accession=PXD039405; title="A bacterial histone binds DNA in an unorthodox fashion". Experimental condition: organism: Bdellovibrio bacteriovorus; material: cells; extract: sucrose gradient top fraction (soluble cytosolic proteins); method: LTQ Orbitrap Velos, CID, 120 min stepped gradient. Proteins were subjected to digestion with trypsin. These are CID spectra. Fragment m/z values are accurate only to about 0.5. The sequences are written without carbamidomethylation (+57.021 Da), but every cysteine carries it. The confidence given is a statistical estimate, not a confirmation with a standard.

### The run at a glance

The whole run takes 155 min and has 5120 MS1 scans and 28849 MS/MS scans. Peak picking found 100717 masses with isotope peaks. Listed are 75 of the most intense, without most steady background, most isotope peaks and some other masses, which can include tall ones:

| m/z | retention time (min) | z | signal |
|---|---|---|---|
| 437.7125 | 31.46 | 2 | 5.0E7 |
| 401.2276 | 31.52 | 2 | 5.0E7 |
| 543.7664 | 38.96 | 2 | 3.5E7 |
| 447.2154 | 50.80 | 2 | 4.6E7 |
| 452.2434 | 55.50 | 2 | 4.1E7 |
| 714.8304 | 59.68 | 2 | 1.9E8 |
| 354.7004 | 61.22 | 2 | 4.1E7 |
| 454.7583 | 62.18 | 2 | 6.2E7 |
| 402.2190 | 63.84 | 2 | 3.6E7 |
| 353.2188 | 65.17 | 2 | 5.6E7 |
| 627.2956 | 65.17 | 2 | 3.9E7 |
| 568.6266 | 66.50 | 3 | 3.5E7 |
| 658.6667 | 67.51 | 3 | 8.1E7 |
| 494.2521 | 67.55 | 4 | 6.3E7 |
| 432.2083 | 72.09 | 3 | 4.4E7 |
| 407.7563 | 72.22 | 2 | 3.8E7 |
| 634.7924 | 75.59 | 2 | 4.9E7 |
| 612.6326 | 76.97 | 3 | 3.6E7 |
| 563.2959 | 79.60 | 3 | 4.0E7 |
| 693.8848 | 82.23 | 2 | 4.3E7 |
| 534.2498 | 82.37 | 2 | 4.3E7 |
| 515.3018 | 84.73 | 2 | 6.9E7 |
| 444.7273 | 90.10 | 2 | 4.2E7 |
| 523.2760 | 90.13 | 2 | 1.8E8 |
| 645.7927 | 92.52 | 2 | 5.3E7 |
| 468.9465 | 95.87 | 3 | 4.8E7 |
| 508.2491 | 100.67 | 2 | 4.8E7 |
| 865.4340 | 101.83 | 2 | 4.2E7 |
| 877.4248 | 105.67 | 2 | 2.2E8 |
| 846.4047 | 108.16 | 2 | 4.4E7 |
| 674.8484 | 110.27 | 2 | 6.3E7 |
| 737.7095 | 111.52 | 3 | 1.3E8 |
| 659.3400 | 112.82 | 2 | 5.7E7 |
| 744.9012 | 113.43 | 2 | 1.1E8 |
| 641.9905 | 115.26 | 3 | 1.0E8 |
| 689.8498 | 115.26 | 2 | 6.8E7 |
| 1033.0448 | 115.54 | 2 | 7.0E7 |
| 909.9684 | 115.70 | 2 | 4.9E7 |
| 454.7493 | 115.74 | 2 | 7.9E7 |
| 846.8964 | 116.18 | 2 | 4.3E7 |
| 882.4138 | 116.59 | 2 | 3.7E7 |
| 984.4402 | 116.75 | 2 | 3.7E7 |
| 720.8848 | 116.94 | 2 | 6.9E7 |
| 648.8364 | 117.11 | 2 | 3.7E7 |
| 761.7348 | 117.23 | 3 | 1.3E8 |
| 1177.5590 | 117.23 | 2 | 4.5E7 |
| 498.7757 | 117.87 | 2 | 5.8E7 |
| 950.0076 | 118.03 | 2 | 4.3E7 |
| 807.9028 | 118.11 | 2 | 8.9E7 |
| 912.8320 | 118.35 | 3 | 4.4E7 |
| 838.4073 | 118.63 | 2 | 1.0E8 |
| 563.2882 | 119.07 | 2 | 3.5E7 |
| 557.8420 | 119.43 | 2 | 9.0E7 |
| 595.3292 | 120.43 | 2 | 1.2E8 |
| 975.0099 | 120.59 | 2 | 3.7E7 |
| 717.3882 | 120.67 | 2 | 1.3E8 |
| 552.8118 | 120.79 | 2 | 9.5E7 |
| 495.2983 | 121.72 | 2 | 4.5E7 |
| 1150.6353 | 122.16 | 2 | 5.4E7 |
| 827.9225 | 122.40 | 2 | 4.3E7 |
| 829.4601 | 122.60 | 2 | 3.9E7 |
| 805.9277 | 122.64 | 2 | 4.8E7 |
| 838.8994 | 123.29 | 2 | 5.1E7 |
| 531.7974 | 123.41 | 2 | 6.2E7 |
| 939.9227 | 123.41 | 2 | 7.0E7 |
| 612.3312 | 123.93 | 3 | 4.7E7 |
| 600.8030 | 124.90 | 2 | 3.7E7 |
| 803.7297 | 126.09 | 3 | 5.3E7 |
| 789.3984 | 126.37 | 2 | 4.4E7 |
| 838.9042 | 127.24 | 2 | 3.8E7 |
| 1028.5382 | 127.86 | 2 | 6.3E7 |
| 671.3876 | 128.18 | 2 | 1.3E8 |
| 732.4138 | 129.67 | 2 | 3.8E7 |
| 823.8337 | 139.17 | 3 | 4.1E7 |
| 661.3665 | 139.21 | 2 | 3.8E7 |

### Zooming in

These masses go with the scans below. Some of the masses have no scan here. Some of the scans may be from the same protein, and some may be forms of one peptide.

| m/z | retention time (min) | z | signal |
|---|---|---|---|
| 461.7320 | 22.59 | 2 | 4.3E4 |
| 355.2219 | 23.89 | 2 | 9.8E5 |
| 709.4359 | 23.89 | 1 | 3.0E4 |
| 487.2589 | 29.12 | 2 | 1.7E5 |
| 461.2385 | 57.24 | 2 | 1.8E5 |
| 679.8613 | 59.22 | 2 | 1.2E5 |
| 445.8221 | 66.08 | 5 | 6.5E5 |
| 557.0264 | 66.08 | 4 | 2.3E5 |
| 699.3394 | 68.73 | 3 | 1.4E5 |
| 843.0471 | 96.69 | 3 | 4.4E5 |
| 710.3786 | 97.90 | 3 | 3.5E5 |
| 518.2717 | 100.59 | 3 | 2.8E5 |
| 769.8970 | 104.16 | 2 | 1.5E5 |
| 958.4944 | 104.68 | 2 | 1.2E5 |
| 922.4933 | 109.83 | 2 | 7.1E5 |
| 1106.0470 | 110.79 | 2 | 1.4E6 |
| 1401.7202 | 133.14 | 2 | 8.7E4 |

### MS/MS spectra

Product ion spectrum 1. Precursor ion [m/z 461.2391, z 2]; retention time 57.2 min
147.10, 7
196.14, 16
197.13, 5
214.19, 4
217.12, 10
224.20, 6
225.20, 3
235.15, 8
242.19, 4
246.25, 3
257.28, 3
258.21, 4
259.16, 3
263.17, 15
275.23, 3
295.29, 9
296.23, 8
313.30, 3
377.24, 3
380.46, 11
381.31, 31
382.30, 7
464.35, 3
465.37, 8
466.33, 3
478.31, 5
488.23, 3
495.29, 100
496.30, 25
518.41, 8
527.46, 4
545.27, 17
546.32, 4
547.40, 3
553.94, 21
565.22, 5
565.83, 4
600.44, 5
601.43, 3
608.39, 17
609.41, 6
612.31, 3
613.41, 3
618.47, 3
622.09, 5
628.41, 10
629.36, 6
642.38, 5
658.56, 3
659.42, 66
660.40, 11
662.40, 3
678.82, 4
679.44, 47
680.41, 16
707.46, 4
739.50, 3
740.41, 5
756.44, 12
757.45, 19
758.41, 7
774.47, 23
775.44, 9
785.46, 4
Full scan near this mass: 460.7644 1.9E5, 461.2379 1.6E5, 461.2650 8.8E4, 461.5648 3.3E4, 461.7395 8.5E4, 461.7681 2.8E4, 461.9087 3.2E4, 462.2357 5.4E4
Proposed peptide: FDNGELVK
ID confidence: 0.99
Protein: Uncharacterized protein (Bd2534, Q6MK76)
Fragment matches:
y6: 659.42
y7: 774.47
b7-H2O or y7-NH3: 757.45
b5-H2O or y5: 545.27
b2: 263.17
y7-H2O: 756.44
y6 M+1: 660.40
b7: 775.44
a2: 235.15
y1: 147.10
y6-NH3: 642.38
y5-H2O: 527.46
y2: 246.25
b3: 377.24

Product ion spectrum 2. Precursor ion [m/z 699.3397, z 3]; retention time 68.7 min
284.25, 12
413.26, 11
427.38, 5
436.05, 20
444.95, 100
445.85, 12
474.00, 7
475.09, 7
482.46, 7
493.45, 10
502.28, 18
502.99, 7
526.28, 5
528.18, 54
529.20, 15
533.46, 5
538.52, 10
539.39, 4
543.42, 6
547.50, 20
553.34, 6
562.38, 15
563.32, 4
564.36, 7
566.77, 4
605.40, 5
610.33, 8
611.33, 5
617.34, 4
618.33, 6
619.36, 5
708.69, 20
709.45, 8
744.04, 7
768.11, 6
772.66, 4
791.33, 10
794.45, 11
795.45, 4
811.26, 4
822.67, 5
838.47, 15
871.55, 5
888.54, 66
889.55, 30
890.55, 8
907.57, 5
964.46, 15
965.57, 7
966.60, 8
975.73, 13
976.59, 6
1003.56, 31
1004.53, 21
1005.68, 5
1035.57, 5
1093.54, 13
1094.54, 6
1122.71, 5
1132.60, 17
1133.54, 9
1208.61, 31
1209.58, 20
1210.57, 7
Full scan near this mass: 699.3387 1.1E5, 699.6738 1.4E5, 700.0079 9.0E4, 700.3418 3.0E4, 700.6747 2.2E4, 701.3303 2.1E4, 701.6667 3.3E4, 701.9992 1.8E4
Proposed peptide: VHSQTGAPWEDPQTSNTIK
ID confidence: 0.99
Protein: Uncharacterized protein (Bd1888, Q6MLW5)
Fragment matches:
y8²⁺: 444.95
y8: 888.54
y9: 1003.56
b11: 1208.61
y8 M+1: 889.55
y9 M+1: 1004.53
y12²⁺ or b13-H2O²⁺: 708.69
b10²⁺: 547.50
b11 M+1: 1209.58
y9²⁺: 502.28
y10: 1132.60
y5: 562.38
b9: 964.46
b18²⁺: 975.73
b10: 1093.54
y9-H2O²⁺: 493.45
y7: 791.33
b10-H2O²⁺: 538.52
y10 M+1: 1133.54
b18-H2O²⁺: 966.60
b6: 610.33
b9 M+1: 965.57
y13²⁺: 744.04
b10 M+1: 1094.54
b5: 553.34
b14²⁺: 768.11
y8-NH3: 871.55
y10²⁺: 566.77
y5 M+1: 563.32
y14²⁺: 772.66

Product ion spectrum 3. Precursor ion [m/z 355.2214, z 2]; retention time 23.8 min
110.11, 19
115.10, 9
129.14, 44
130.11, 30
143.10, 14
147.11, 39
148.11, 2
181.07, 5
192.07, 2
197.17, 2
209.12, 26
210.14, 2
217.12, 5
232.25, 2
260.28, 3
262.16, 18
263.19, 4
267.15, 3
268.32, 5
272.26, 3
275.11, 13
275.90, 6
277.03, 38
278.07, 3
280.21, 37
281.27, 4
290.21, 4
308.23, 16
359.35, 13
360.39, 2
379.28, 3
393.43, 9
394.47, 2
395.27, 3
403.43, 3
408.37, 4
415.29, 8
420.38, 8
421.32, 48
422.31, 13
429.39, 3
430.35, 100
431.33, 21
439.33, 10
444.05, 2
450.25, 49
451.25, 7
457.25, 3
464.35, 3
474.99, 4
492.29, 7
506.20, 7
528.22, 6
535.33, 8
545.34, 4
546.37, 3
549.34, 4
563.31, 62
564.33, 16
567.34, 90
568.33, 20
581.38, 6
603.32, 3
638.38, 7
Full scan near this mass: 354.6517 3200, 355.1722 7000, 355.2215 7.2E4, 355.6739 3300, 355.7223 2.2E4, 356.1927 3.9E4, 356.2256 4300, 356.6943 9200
Proposed peptide: AAHAVLK
ID confidence: 0.99
Protein: Lipoprotein (Bd2684, Q6MJT4)
Fragment matches:
y4: 430.35
y5: 567.34
b6: 563.31
b5: 450.25
y1-H2O: 129.14
y1: 147.11
b3: 280.21
y4 M+1: 431.33
y5 M+1: 568.33
immonium H: 110.11
b3-H2O: 262.16
b6 M+1: 564.33
b2: 143.10
y3: 359.35
a2: 115.10
a6: 535.33
b5 M+1: 451.25
y6: 638.38
b6-H2O: 545.34
y2: 260.28
y3 M+1: 360.39

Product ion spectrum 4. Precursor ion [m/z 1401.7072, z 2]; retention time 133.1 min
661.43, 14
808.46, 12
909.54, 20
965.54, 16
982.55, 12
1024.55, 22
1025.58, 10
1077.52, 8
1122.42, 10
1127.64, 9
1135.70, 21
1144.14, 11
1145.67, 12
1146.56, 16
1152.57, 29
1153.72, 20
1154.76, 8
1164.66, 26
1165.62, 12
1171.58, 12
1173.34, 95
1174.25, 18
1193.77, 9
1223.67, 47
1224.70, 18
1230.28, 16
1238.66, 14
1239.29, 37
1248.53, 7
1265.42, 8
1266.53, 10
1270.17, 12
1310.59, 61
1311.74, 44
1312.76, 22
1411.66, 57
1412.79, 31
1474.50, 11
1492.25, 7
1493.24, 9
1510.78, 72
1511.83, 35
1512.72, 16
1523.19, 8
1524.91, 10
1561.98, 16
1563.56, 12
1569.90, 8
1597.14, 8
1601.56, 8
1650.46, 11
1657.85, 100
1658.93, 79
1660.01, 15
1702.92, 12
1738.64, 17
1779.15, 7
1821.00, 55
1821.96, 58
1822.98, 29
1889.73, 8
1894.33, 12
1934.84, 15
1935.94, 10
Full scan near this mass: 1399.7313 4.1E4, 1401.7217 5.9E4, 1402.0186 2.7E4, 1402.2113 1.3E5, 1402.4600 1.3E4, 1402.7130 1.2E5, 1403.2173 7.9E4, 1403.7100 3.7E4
Proposed peptide: VVGAMPEANLYFVTSAQDTFNLSSLK
ID confidence: 0.99
Protein: ASP external chaperone domain-containing protein (Bd0375, Q6MQT5)
Fragment matches:
y15: 1657.85
y21²⁺: 1173.34
y15 M+1: 1658.93
y14: 1510.78
y12: 1310.59
y16 M+1: 1821.96
y13: 1411.66
y16: 1821.00
y11: 1223.67
y12 M+1: 1311.74
y14 M+1: 1511.83
y13 M+1: 1412.79
y10: 1152.57
y9: 1024.55
y8: 909.54
y10 M+1: 1153.72
y11 M+1: 1224.70
b10-NH3: 965.54
y22²⁺: 1238.66
y6: 661.43
y7: 808.46
b11: 1145.67
b10: 982.55
y9 M+1: 1025.58
b11-H2O: 1127.64

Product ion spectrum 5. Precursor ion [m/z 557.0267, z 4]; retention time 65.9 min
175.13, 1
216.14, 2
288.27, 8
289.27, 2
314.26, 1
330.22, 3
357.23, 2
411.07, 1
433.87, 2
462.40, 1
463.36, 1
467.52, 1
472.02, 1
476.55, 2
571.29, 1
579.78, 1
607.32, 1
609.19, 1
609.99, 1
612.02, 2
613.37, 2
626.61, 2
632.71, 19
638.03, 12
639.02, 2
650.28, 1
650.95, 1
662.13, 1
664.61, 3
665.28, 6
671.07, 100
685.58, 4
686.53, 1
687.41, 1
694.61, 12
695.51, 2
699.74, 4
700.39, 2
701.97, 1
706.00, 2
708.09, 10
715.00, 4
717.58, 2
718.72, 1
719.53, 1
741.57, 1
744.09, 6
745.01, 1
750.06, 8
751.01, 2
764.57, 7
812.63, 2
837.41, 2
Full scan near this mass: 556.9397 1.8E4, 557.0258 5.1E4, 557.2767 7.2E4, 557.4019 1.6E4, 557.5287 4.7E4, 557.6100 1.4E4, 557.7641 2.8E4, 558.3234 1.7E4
Proposed peptide: SQDGTLHVIGGAHGAHFTYTR
ID confidence: 0.95
Protein: Uncharacterized protein (Bd2534, Q6MK76)
Fragment matches:
y19³⁺: 671.07
y18³⁺: 632.71
y12²⁺: 638.03
y13²⁺: 694.61
y14²⁺: 744.09
y13-H2O²⁺: 685.58

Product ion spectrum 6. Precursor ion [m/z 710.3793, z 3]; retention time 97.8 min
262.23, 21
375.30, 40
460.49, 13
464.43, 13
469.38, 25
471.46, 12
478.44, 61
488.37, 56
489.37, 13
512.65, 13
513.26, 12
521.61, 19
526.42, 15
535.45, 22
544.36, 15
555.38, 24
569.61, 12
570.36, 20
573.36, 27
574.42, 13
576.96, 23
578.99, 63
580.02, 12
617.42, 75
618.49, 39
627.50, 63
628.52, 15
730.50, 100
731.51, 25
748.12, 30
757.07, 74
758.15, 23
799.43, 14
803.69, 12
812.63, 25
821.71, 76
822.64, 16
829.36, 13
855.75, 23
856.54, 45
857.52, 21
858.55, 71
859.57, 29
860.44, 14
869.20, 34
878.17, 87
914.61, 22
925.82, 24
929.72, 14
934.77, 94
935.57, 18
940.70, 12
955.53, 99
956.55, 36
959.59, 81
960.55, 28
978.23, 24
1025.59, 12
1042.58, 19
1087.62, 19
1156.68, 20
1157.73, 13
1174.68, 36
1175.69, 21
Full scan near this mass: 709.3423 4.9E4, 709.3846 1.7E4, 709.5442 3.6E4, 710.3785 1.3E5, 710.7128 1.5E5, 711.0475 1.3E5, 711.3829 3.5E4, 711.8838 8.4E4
Proposed peptide: ERLSSEPGVSQTQLEILSR
ID confidence: 0.99
Protein: ASP external chaperone domain-containing protein (Bd0375, Q6MQT5)
Fragment matches:
y6: 730.50
b9: 955.53
b17²⁺: 934.77
b16²⁺: 878.17
y8: 959.59
b15²⁺: 821.71
y5: 617.42
b14²⁺: 757.07
y7: 858.55
b12-H2O²⁺: 627.50
b9²⁺: 478.44
y4: 488.37
b8: 856.54
y3: 375.30
y5 M+1: 618.49
y10: 1174.68
b9 M+1: 956.55
b16-H2O²⁺: 869.20
b14-H2O²⁺: 748.12
y7 M+1: 859.57
y8 M+1: 960.55
b5: 573.36
b9-H2O²⁺ or b4-NH3: 469.38
b15-H2O²⁺: 812.63
y6 M+1: 731.51
b5-H2O: 555.38
b18²⁺: 978.23
b11-H2O²⁺: 576.96
b8 M+1: 857.52
y10 M+1: 1175.69
y2: 262.23
y10-H2O: 1156.68
b10: 1042.58
y9: 1087.62
y9²⁺: 544.36
b7: 799.43
y10-H2O M+1: 1157.73
y4 M+1: 489.37
b5 M+1: 574.42

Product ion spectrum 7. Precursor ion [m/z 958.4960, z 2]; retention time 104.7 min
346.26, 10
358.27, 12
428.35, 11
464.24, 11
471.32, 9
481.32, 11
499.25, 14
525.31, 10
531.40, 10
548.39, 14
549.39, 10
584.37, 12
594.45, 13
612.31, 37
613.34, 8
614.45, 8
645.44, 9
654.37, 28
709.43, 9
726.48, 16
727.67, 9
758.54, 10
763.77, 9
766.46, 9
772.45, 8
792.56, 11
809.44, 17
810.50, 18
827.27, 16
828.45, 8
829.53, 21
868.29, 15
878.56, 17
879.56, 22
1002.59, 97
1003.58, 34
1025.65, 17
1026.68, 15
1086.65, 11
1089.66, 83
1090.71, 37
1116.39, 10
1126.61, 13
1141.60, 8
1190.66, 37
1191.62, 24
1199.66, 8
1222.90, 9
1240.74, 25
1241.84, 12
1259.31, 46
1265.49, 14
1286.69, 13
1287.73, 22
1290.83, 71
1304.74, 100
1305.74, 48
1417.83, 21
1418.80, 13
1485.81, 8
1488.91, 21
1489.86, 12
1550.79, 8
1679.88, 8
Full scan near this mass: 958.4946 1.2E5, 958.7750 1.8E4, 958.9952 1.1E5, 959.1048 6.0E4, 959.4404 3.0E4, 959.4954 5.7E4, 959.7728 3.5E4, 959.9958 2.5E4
Proposed peptide: SPGGEAINTSPM(ox)LNSALLK
ID confidence: 0.99
Protein: Uncharacterized protein (Bd2534, Q6MK76)
Fragment matches:
y12: 1304.74
y9: 1002.59
y10: 1089.66
y12 M+1: 1305.74
y11: 1190.66
b7: 612.31
y10 M+1: 1090.71
y9 M+1: 1003.58
y11 M+1: 1191.62
y12-NH3: 1287.73
y13: 1417.83
y14: 1488.91
b9-NH3: 810.50
b9-H2O or y15²⁺: 809.44
b8: 726.48
b6: 499.25
y13 M+1: 1418.80
y12-H2O: 1286.69
b7-H2O: 594.45
a7: 584.37
y14 M+1: 1489.86
b6-H2O: 481.32
b5: 428.35
y7: 758.54
y5: 531.40
y6: 645.44
b8-NH3 or y13²⁺: 709.43
b8 M+1: 727.67
a6: 471.32
b12-NH3: 1141.60
b7 M+1: 613.34

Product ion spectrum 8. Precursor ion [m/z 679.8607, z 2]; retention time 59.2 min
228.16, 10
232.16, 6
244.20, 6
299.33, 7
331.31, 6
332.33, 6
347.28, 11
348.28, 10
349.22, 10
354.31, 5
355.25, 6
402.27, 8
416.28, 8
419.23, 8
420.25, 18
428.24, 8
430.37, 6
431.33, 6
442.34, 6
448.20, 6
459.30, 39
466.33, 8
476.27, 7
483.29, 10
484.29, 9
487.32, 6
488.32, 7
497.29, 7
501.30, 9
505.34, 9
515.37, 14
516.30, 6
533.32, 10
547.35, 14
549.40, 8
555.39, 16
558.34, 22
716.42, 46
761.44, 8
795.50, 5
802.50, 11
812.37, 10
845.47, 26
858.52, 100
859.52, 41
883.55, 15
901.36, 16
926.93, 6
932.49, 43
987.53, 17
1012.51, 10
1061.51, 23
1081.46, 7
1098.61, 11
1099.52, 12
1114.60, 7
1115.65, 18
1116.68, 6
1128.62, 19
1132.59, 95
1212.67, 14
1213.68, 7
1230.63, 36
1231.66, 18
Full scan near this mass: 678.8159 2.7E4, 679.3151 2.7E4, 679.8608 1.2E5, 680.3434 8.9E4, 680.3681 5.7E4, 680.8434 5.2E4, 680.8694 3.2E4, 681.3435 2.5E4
Proposed peptide: KDQEPTLAESLK
ID confidence: 0.99
Protein: ASP external chaperone domain-containing protein (Bd0375, Q6MQT5)
Fragment matches:
y8: 858.52
y8 M+1: 859.52
y4-NH3: 459.30
y11: 1230.63
y10²⁺: 558.34
y11 M+1: 1231.66
y10: 1115.65
y9: 987.53
b8: 883.55
y5: 547.35
b11: 1212.67
b10: 1099.52
y10-NH3: 1098.61
y3: 347.28
b4-H2O: 483.29
b7: 812.37
b9: 1012.51
b4: 501.30
y10-H2O²⁺: 549.40
y7: 761.44
b10-H2O: 1081.46
y4: 476.27
b3-NH3: 355.25
b2: 244.20
b8²⁺: 442.34
y10 M+1: 1116.68
b7-NH3: 795.50
b3-H2O: 354.31

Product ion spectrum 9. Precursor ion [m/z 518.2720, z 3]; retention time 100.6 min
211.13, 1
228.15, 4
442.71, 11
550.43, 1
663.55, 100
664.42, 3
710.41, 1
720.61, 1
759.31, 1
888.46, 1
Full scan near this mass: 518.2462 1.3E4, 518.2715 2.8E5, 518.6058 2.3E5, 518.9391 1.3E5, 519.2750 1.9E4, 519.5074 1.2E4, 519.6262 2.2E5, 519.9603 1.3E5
Proposed peptide: LNPELSPLEEFHK
ID confidence: 0.90
Protein: Shikimate synthase (aroK, Q6MHP6)
Fragment matches:
y11²⁺: 663.55
y11³⁺: 442.71
b2: 228.15

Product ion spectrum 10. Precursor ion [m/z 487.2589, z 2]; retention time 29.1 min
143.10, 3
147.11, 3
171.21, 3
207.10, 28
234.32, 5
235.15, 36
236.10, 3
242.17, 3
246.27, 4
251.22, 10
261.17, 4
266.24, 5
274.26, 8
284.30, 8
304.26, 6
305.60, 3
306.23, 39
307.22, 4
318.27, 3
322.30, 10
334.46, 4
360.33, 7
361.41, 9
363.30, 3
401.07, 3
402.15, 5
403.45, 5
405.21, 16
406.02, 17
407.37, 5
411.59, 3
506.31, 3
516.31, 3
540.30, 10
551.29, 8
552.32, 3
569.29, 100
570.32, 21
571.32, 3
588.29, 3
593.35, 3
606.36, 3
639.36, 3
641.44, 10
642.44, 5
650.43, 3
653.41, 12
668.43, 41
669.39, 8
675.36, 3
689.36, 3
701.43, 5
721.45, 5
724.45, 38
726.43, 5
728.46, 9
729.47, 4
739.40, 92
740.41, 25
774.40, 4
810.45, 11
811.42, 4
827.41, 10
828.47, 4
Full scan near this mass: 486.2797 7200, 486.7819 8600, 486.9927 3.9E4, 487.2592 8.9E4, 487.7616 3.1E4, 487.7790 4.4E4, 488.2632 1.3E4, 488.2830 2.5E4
Proposed peptide: YAAVTSPHK
ID confidence: 0.99
Protein: Shikimate synthase (aroK, Q6MHP6)
Fragment matches:
y5: 569.29
y7: 739.40
y6: 668.43
b3: 306.23
b2: 235.15
a2: 207.10
y7 M+1: 740.41
y5 M+1: 570.32
y8²⁺: 406.02
b4: 405.21
y8: 810.45
b8: 827.41
y7-H2O²⁺: 361.41
y2: 284.30
y5-H2O: 551.29
y6 M+1: 669.39
y7-H2O: 721.45
y2-H2O: 266.24
b8 M+1: 828.47
y8 M+1: 811.42
y6-H2O: 650.43
y3-H2O: 363.30
b6: 593.35
b5: 506.31
y1: 147.11

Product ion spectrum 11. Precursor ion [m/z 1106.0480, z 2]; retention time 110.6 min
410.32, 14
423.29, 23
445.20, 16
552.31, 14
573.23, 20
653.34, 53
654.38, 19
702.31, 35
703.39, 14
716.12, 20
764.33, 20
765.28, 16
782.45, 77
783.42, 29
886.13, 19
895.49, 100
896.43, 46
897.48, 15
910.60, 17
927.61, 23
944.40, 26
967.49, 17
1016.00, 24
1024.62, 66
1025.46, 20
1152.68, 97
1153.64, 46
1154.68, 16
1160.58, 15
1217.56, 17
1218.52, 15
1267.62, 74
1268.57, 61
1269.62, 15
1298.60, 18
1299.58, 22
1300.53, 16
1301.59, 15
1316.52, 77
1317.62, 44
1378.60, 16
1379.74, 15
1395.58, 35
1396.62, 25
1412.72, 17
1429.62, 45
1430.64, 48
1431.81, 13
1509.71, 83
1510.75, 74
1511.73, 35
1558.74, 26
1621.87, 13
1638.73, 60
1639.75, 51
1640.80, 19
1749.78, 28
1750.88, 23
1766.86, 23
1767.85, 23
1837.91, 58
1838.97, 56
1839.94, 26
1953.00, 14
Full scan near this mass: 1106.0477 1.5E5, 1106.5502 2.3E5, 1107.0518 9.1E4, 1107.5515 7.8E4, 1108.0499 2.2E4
Proposed peptide: YPIAQENQDTGVIETEYIK
ID confidence: 0.99
Protein: Lipoprotein (Bd2684, Q6MJT4)
Fragment matches:
y7: 895.49
y10: 1152.68
y13: 1509.71
y6: 782.45
b12: 1316.52
y13 M+1: 1510.75
y11: 1267.62
y18²⁺: 1024.62
y11 M+1: 1268.57
y14: 1638.73
y16: 1837.91
y16 M+1: 1838.97
y5: 653.34
y14 M+1: 1639.75
b13 M+1: 1430.64
y7 M+1: 896.43
y10 M+1: 1153.64
b13: 1429.62
b12 M+1: 1317.62
b6: 702.31
y12: 1395.58
y6 M+1: 783.42
y15-NH3: 1749.78
b8: 944.40
b14: 1558.74
y12 M+1: 1396.62
y15: 1766.86
y3: 423.29
y15-NH3 M+1: 1750.88
y15 M+1: 1767.85
b12-NH3: 1299.58
b5: 573.23
y6-H2O: 764.33
y5 M+1: 654.38
b12-H2O: 1298.60
y16-H2O²⁺: 910.60
b11: 1217.56
b13-NH3: 1412.72
b4: 445.20
y12-NH3: 1378.60
b12-NH3 M+1: 1300.53
b11 M+1: 1218.52
b10: 1160.58
y12-NH3 M+1: 1379.74
b6 M+1: 703.39
y4: 552.31

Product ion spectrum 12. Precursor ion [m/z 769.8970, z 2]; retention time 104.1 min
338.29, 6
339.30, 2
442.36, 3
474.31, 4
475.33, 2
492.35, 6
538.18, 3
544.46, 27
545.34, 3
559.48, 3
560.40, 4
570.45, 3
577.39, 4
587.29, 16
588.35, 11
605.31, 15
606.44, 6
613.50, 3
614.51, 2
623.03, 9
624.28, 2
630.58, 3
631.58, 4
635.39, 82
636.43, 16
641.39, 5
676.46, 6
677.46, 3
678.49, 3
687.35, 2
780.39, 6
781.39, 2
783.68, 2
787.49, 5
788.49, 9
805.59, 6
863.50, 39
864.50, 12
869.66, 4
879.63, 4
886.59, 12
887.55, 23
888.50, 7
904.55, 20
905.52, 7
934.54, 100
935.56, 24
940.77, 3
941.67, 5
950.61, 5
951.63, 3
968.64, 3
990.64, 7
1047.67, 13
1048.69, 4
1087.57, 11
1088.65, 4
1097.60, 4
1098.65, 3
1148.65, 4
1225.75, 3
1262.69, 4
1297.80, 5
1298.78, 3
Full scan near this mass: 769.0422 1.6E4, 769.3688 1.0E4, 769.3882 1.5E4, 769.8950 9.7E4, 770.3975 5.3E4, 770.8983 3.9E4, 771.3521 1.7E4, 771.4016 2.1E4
Proposed peptide: IYNTLAEVPAEYR
ID confidence: 0.99
Protein: CoA-binding domain-containing protein (Bd3659, Q6MH94)
Fragment matches:
y8: 934.54
y5: 635.39
y7: 863.50
y8 M+1: 935.56
b8-NH3: 887.55
b8: 904.55
b5-H2O: 587.29
y5 M+1: 636.43
b5: 605.31
y9: 1047.67
b8-H2O: 886.59
y7 M+1: 864.50
b7-NH3: 788.49
y11-H2O²⁺: 623.03
b8-NH3 M+1: 888.50
b8 M+1: 905.52
b6: 676.46
b7: 805.59
y2: 338.29
b4: 492.35
b5 M+1: 606.44
b7-H2O: 787.49
b4-H2O: 474.31
a5: 577.39
y10: 1148.65
y11: 1262.69
y9 M+1: 1048.69
b6 M+1: 677.46

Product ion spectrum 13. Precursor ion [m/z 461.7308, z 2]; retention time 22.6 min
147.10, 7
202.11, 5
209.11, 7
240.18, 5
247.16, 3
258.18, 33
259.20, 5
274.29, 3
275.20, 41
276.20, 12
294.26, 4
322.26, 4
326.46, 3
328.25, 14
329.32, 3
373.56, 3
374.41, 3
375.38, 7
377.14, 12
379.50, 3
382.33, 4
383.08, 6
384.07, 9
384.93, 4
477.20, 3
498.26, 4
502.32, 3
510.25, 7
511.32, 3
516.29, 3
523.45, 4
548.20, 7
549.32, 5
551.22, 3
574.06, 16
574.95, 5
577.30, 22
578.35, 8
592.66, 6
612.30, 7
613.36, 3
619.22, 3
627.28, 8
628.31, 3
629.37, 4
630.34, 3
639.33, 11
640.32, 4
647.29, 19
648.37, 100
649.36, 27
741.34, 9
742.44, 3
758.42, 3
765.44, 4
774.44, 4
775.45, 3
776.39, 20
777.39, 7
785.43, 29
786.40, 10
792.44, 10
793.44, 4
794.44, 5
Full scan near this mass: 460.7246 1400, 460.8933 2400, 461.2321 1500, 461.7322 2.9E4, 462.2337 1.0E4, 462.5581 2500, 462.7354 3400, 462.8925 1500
Proposed peptide: HHAMAVEK
ID confidence: 0.99
Protein: Shikimate synthase (aroK, Q6MHP6)
Fragment matches:
y6: 648.37
b2: 275.20
y2-H2O: 258.18
y7: 785.43
y6 M+1: 649.36
y5: 577.30
b7: 776.39
b6: 647.29
b3-H2O: 328.25
y2: 276.20
y7 M+1: 786.40
y5 M+1: 578.35
b5: 548.20
y1: 147.10
b7 M+1: 777.39
y3: 375.38
b6-H2O: 629.37
b7-H2O: 758.42
a2: 247.16
b4: 477.20

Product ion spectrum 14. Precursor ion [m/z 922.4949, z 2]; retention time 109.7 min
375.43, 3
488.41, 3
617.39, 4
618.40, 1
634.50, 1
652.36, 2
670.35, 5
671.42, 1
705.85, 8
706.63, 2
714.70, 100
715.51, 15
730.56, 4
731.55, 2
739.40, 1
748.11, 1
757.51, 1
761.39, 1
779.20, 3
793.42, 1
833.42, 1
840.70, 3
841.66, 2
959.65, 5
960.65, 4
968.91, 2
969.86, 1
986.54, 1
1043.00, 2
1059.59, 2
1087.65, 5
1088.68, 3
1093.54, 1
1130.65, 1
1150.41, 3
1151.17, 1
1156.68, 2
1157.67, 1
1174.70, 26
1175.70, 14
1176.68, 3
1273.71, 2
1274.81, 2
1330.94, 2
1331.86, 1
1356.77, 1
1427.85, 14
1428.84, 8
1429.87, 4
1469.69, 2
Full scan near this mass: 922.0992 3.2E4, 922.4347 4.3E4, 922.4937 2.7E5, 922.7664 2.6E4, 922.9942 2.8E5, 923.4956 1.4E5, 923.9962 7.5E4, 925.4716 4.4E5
Relative to scan 6, the neutral mass is about 285.14 Da lighter. Shared peaks include that scan's y3, y4, y5, y6, y8, y9 and y10. Moved by the same mass: scan 6's b9 to 670.35 (b7 here).
Proposed peptide: LSSEPGVSQTQLEILSR
ID confidence: 0.99
Protein: ASP external chaperone domain-containing protein (Bd0375, Q6MQT5)
Fragment matches:
y13²⁺: 714.70
y10: 1174.70
y10 M+1: 1175.70
y13: 1427.85
y13 M+1: 1428.84
y8: 959.65
y9: 1087.65
b7: 670.35
y5: 617.39
y6: 730.56
y8 M+1: 960.65
y4: 488.41
y9 M+1: 1088.68
y3: 375.43
y14²⁺: 779.20
y7-H2O: 840.70
y11: 1273.71
y11 M+1: 1274.81
y6 M+1: 731.55
b7 M+1: 671.42
y5 M+1: 618.40
b10: 986.54

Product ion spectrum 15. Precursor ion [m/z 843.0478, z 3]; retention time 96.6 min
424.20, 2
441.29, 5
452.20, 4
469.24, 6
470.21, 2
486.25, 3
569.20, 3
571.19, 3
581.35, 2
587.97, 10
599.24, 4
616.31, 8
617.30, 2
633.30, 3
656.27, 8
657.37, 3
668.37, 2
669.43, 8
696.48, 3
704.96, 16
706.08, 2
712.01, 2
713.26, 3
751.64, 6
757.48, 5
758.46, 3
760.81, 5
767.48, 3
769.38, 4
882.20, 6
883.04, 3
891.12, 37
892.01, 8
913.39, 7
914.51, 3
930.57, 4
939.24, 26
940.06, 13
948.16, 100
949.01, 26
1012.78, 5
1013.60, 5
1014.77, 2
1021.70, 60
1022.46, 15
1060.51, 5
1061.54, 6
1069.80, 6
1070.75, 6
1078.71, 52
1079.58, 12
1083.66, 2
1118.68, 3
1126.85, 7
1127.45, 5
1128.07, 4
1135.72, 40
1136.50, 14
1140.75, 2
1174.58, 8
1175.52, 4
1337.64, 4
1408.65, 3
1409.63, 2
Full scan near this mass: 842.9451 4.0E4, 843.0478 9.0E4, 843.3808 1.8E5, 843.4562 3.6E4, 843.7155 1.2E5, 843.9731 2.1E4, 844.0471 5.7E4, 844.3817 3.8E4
Proposed peptide: SGLNNFNTAAEAYNFQESQHER
ID confidence: 0.99
Protein: Uncharacterized protein (Bd2534, Q6MK76)
Fragment matches:
y16²⁺: 948.16
y17²⁺: 1021.70
y18²⁺: 1078.71
y19²⁺: 1135.72
y15²⁺: 891.12
y16-H2O²⁺ or y16-NH3²⁺: 939.24
y11²⁺: 704.96
y9²⁺: 587.97
y10²⁺: 669.43
b6-NH3: 616.31
y9: 1174.58
y5: 656.27
y7: 913.39
b5-NH3: 469.24
y3: 441.29
y8: 1060.51
y10: 1337.64
y9 M+1: 1175.52
y12²⁺: 769.38
y7 M+1: 914.51
b6: 633.30
y5 M+1: 657.37
y11: 1408.65
b5: 486.25
y4: 569.20
b5-NH3 M+1: 470.21
b6-NH3 M+1: 617.30
y11 M+1: 1409.63
y3-NH3: 424.20

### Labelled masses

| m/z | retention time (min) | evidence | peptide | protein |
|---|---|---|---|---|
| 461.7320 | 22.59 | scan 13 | HHAMAVEK | aroK |
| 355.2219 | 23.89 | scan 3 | AAHAVLK | Lipoprotein (Q6MJT4) |
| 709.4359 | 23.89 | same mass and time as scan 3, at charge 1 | AAHAVLK | Lipoprotein (Q6MJT4) |
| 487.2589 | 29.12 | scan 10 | YAAVTSPHK | aroK |
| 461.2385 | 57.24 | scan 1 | FDNGELVK | Uncharacterized protein (Q6MK76) |
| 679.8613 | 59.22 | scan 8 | KDQEPTLAESLK | ASP external chaperone domain-containing protein (Q6MQT5) |
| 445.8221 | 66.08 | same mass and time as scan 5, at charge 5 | SQDGTLHVIGGAHGAHFTYTR | Uncharacterized protein (Q6MK76) |
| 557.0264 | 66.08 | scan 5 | SQDGTLHVIGGAHGAHFTYTR | Uncharacterized protein (Q6MK76) |
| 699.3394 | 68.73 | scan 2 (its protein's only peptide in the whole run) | VHSQTGAPWEDPQTSNTIK | Uncharacterized protein (Q6MLW5) (rests on one peptide) |
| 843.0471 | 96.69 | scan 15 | SGLNNFNTAAEAYNFQESQHER | Uncharacterized protein (Q6MK76) |
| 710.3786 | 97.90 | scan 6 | ERLSSEPGVSQTQLEILSR | ASP external chaperone domain-containing protein (Q6MQT5) |
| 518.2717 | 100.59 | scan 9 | LNPELSPLEEFHK | aroK |
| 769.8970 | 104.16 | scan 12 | IYNTLAEVPAEYR | CoA-binding domain-containing protein (Q6MH94) |
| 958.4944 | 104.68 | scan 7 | SPGGEAINTSPM(ox)LNSALLK | Uncharacterized protein (Q6MK76) |
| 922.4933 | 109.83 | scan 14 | LSSEPGVSQTQLEILSR | ASP external chaperone domain-containing protein (Q6MQT5) |
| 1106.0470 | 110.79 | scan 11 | YPIAQENQDTGVIETEYIK | Lipoprotein (Q6MJT4) |
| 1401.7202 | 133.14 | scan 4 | VVGAMPEANLYFVTSAQDTFNLSSLK | ASP external chaperone domain-containing protein (Q6MQT5) |

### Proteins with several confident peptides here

- Scans 1, 5, 7 and 15: 4 peptides of Uncharacterized protein (Bd2534, Q6MK76). These scans cover residues 45-66, 249-256, 357-377 and 511-529 of its 546 residues.
- Scans 3 and 11: 2 peptides of Lipoprotein (Bd2684, Q6MJT4). These scans cover residues 59-84 of its 171 residues.
- Scans 4, 6, 8 and 14: 4 peptides of ASP external chaperone domain-containing protein (Bd0375, Q6MQT5). These scans cover residues 25-36 and 196-240 of its 245 residues.
- Scans 9, 10 and 13: 3 peptides of Shikimate synthase (aroK, Q6MHP6). These scans cover residues 116-128, 156-163 and 433-441 of its 608 residues.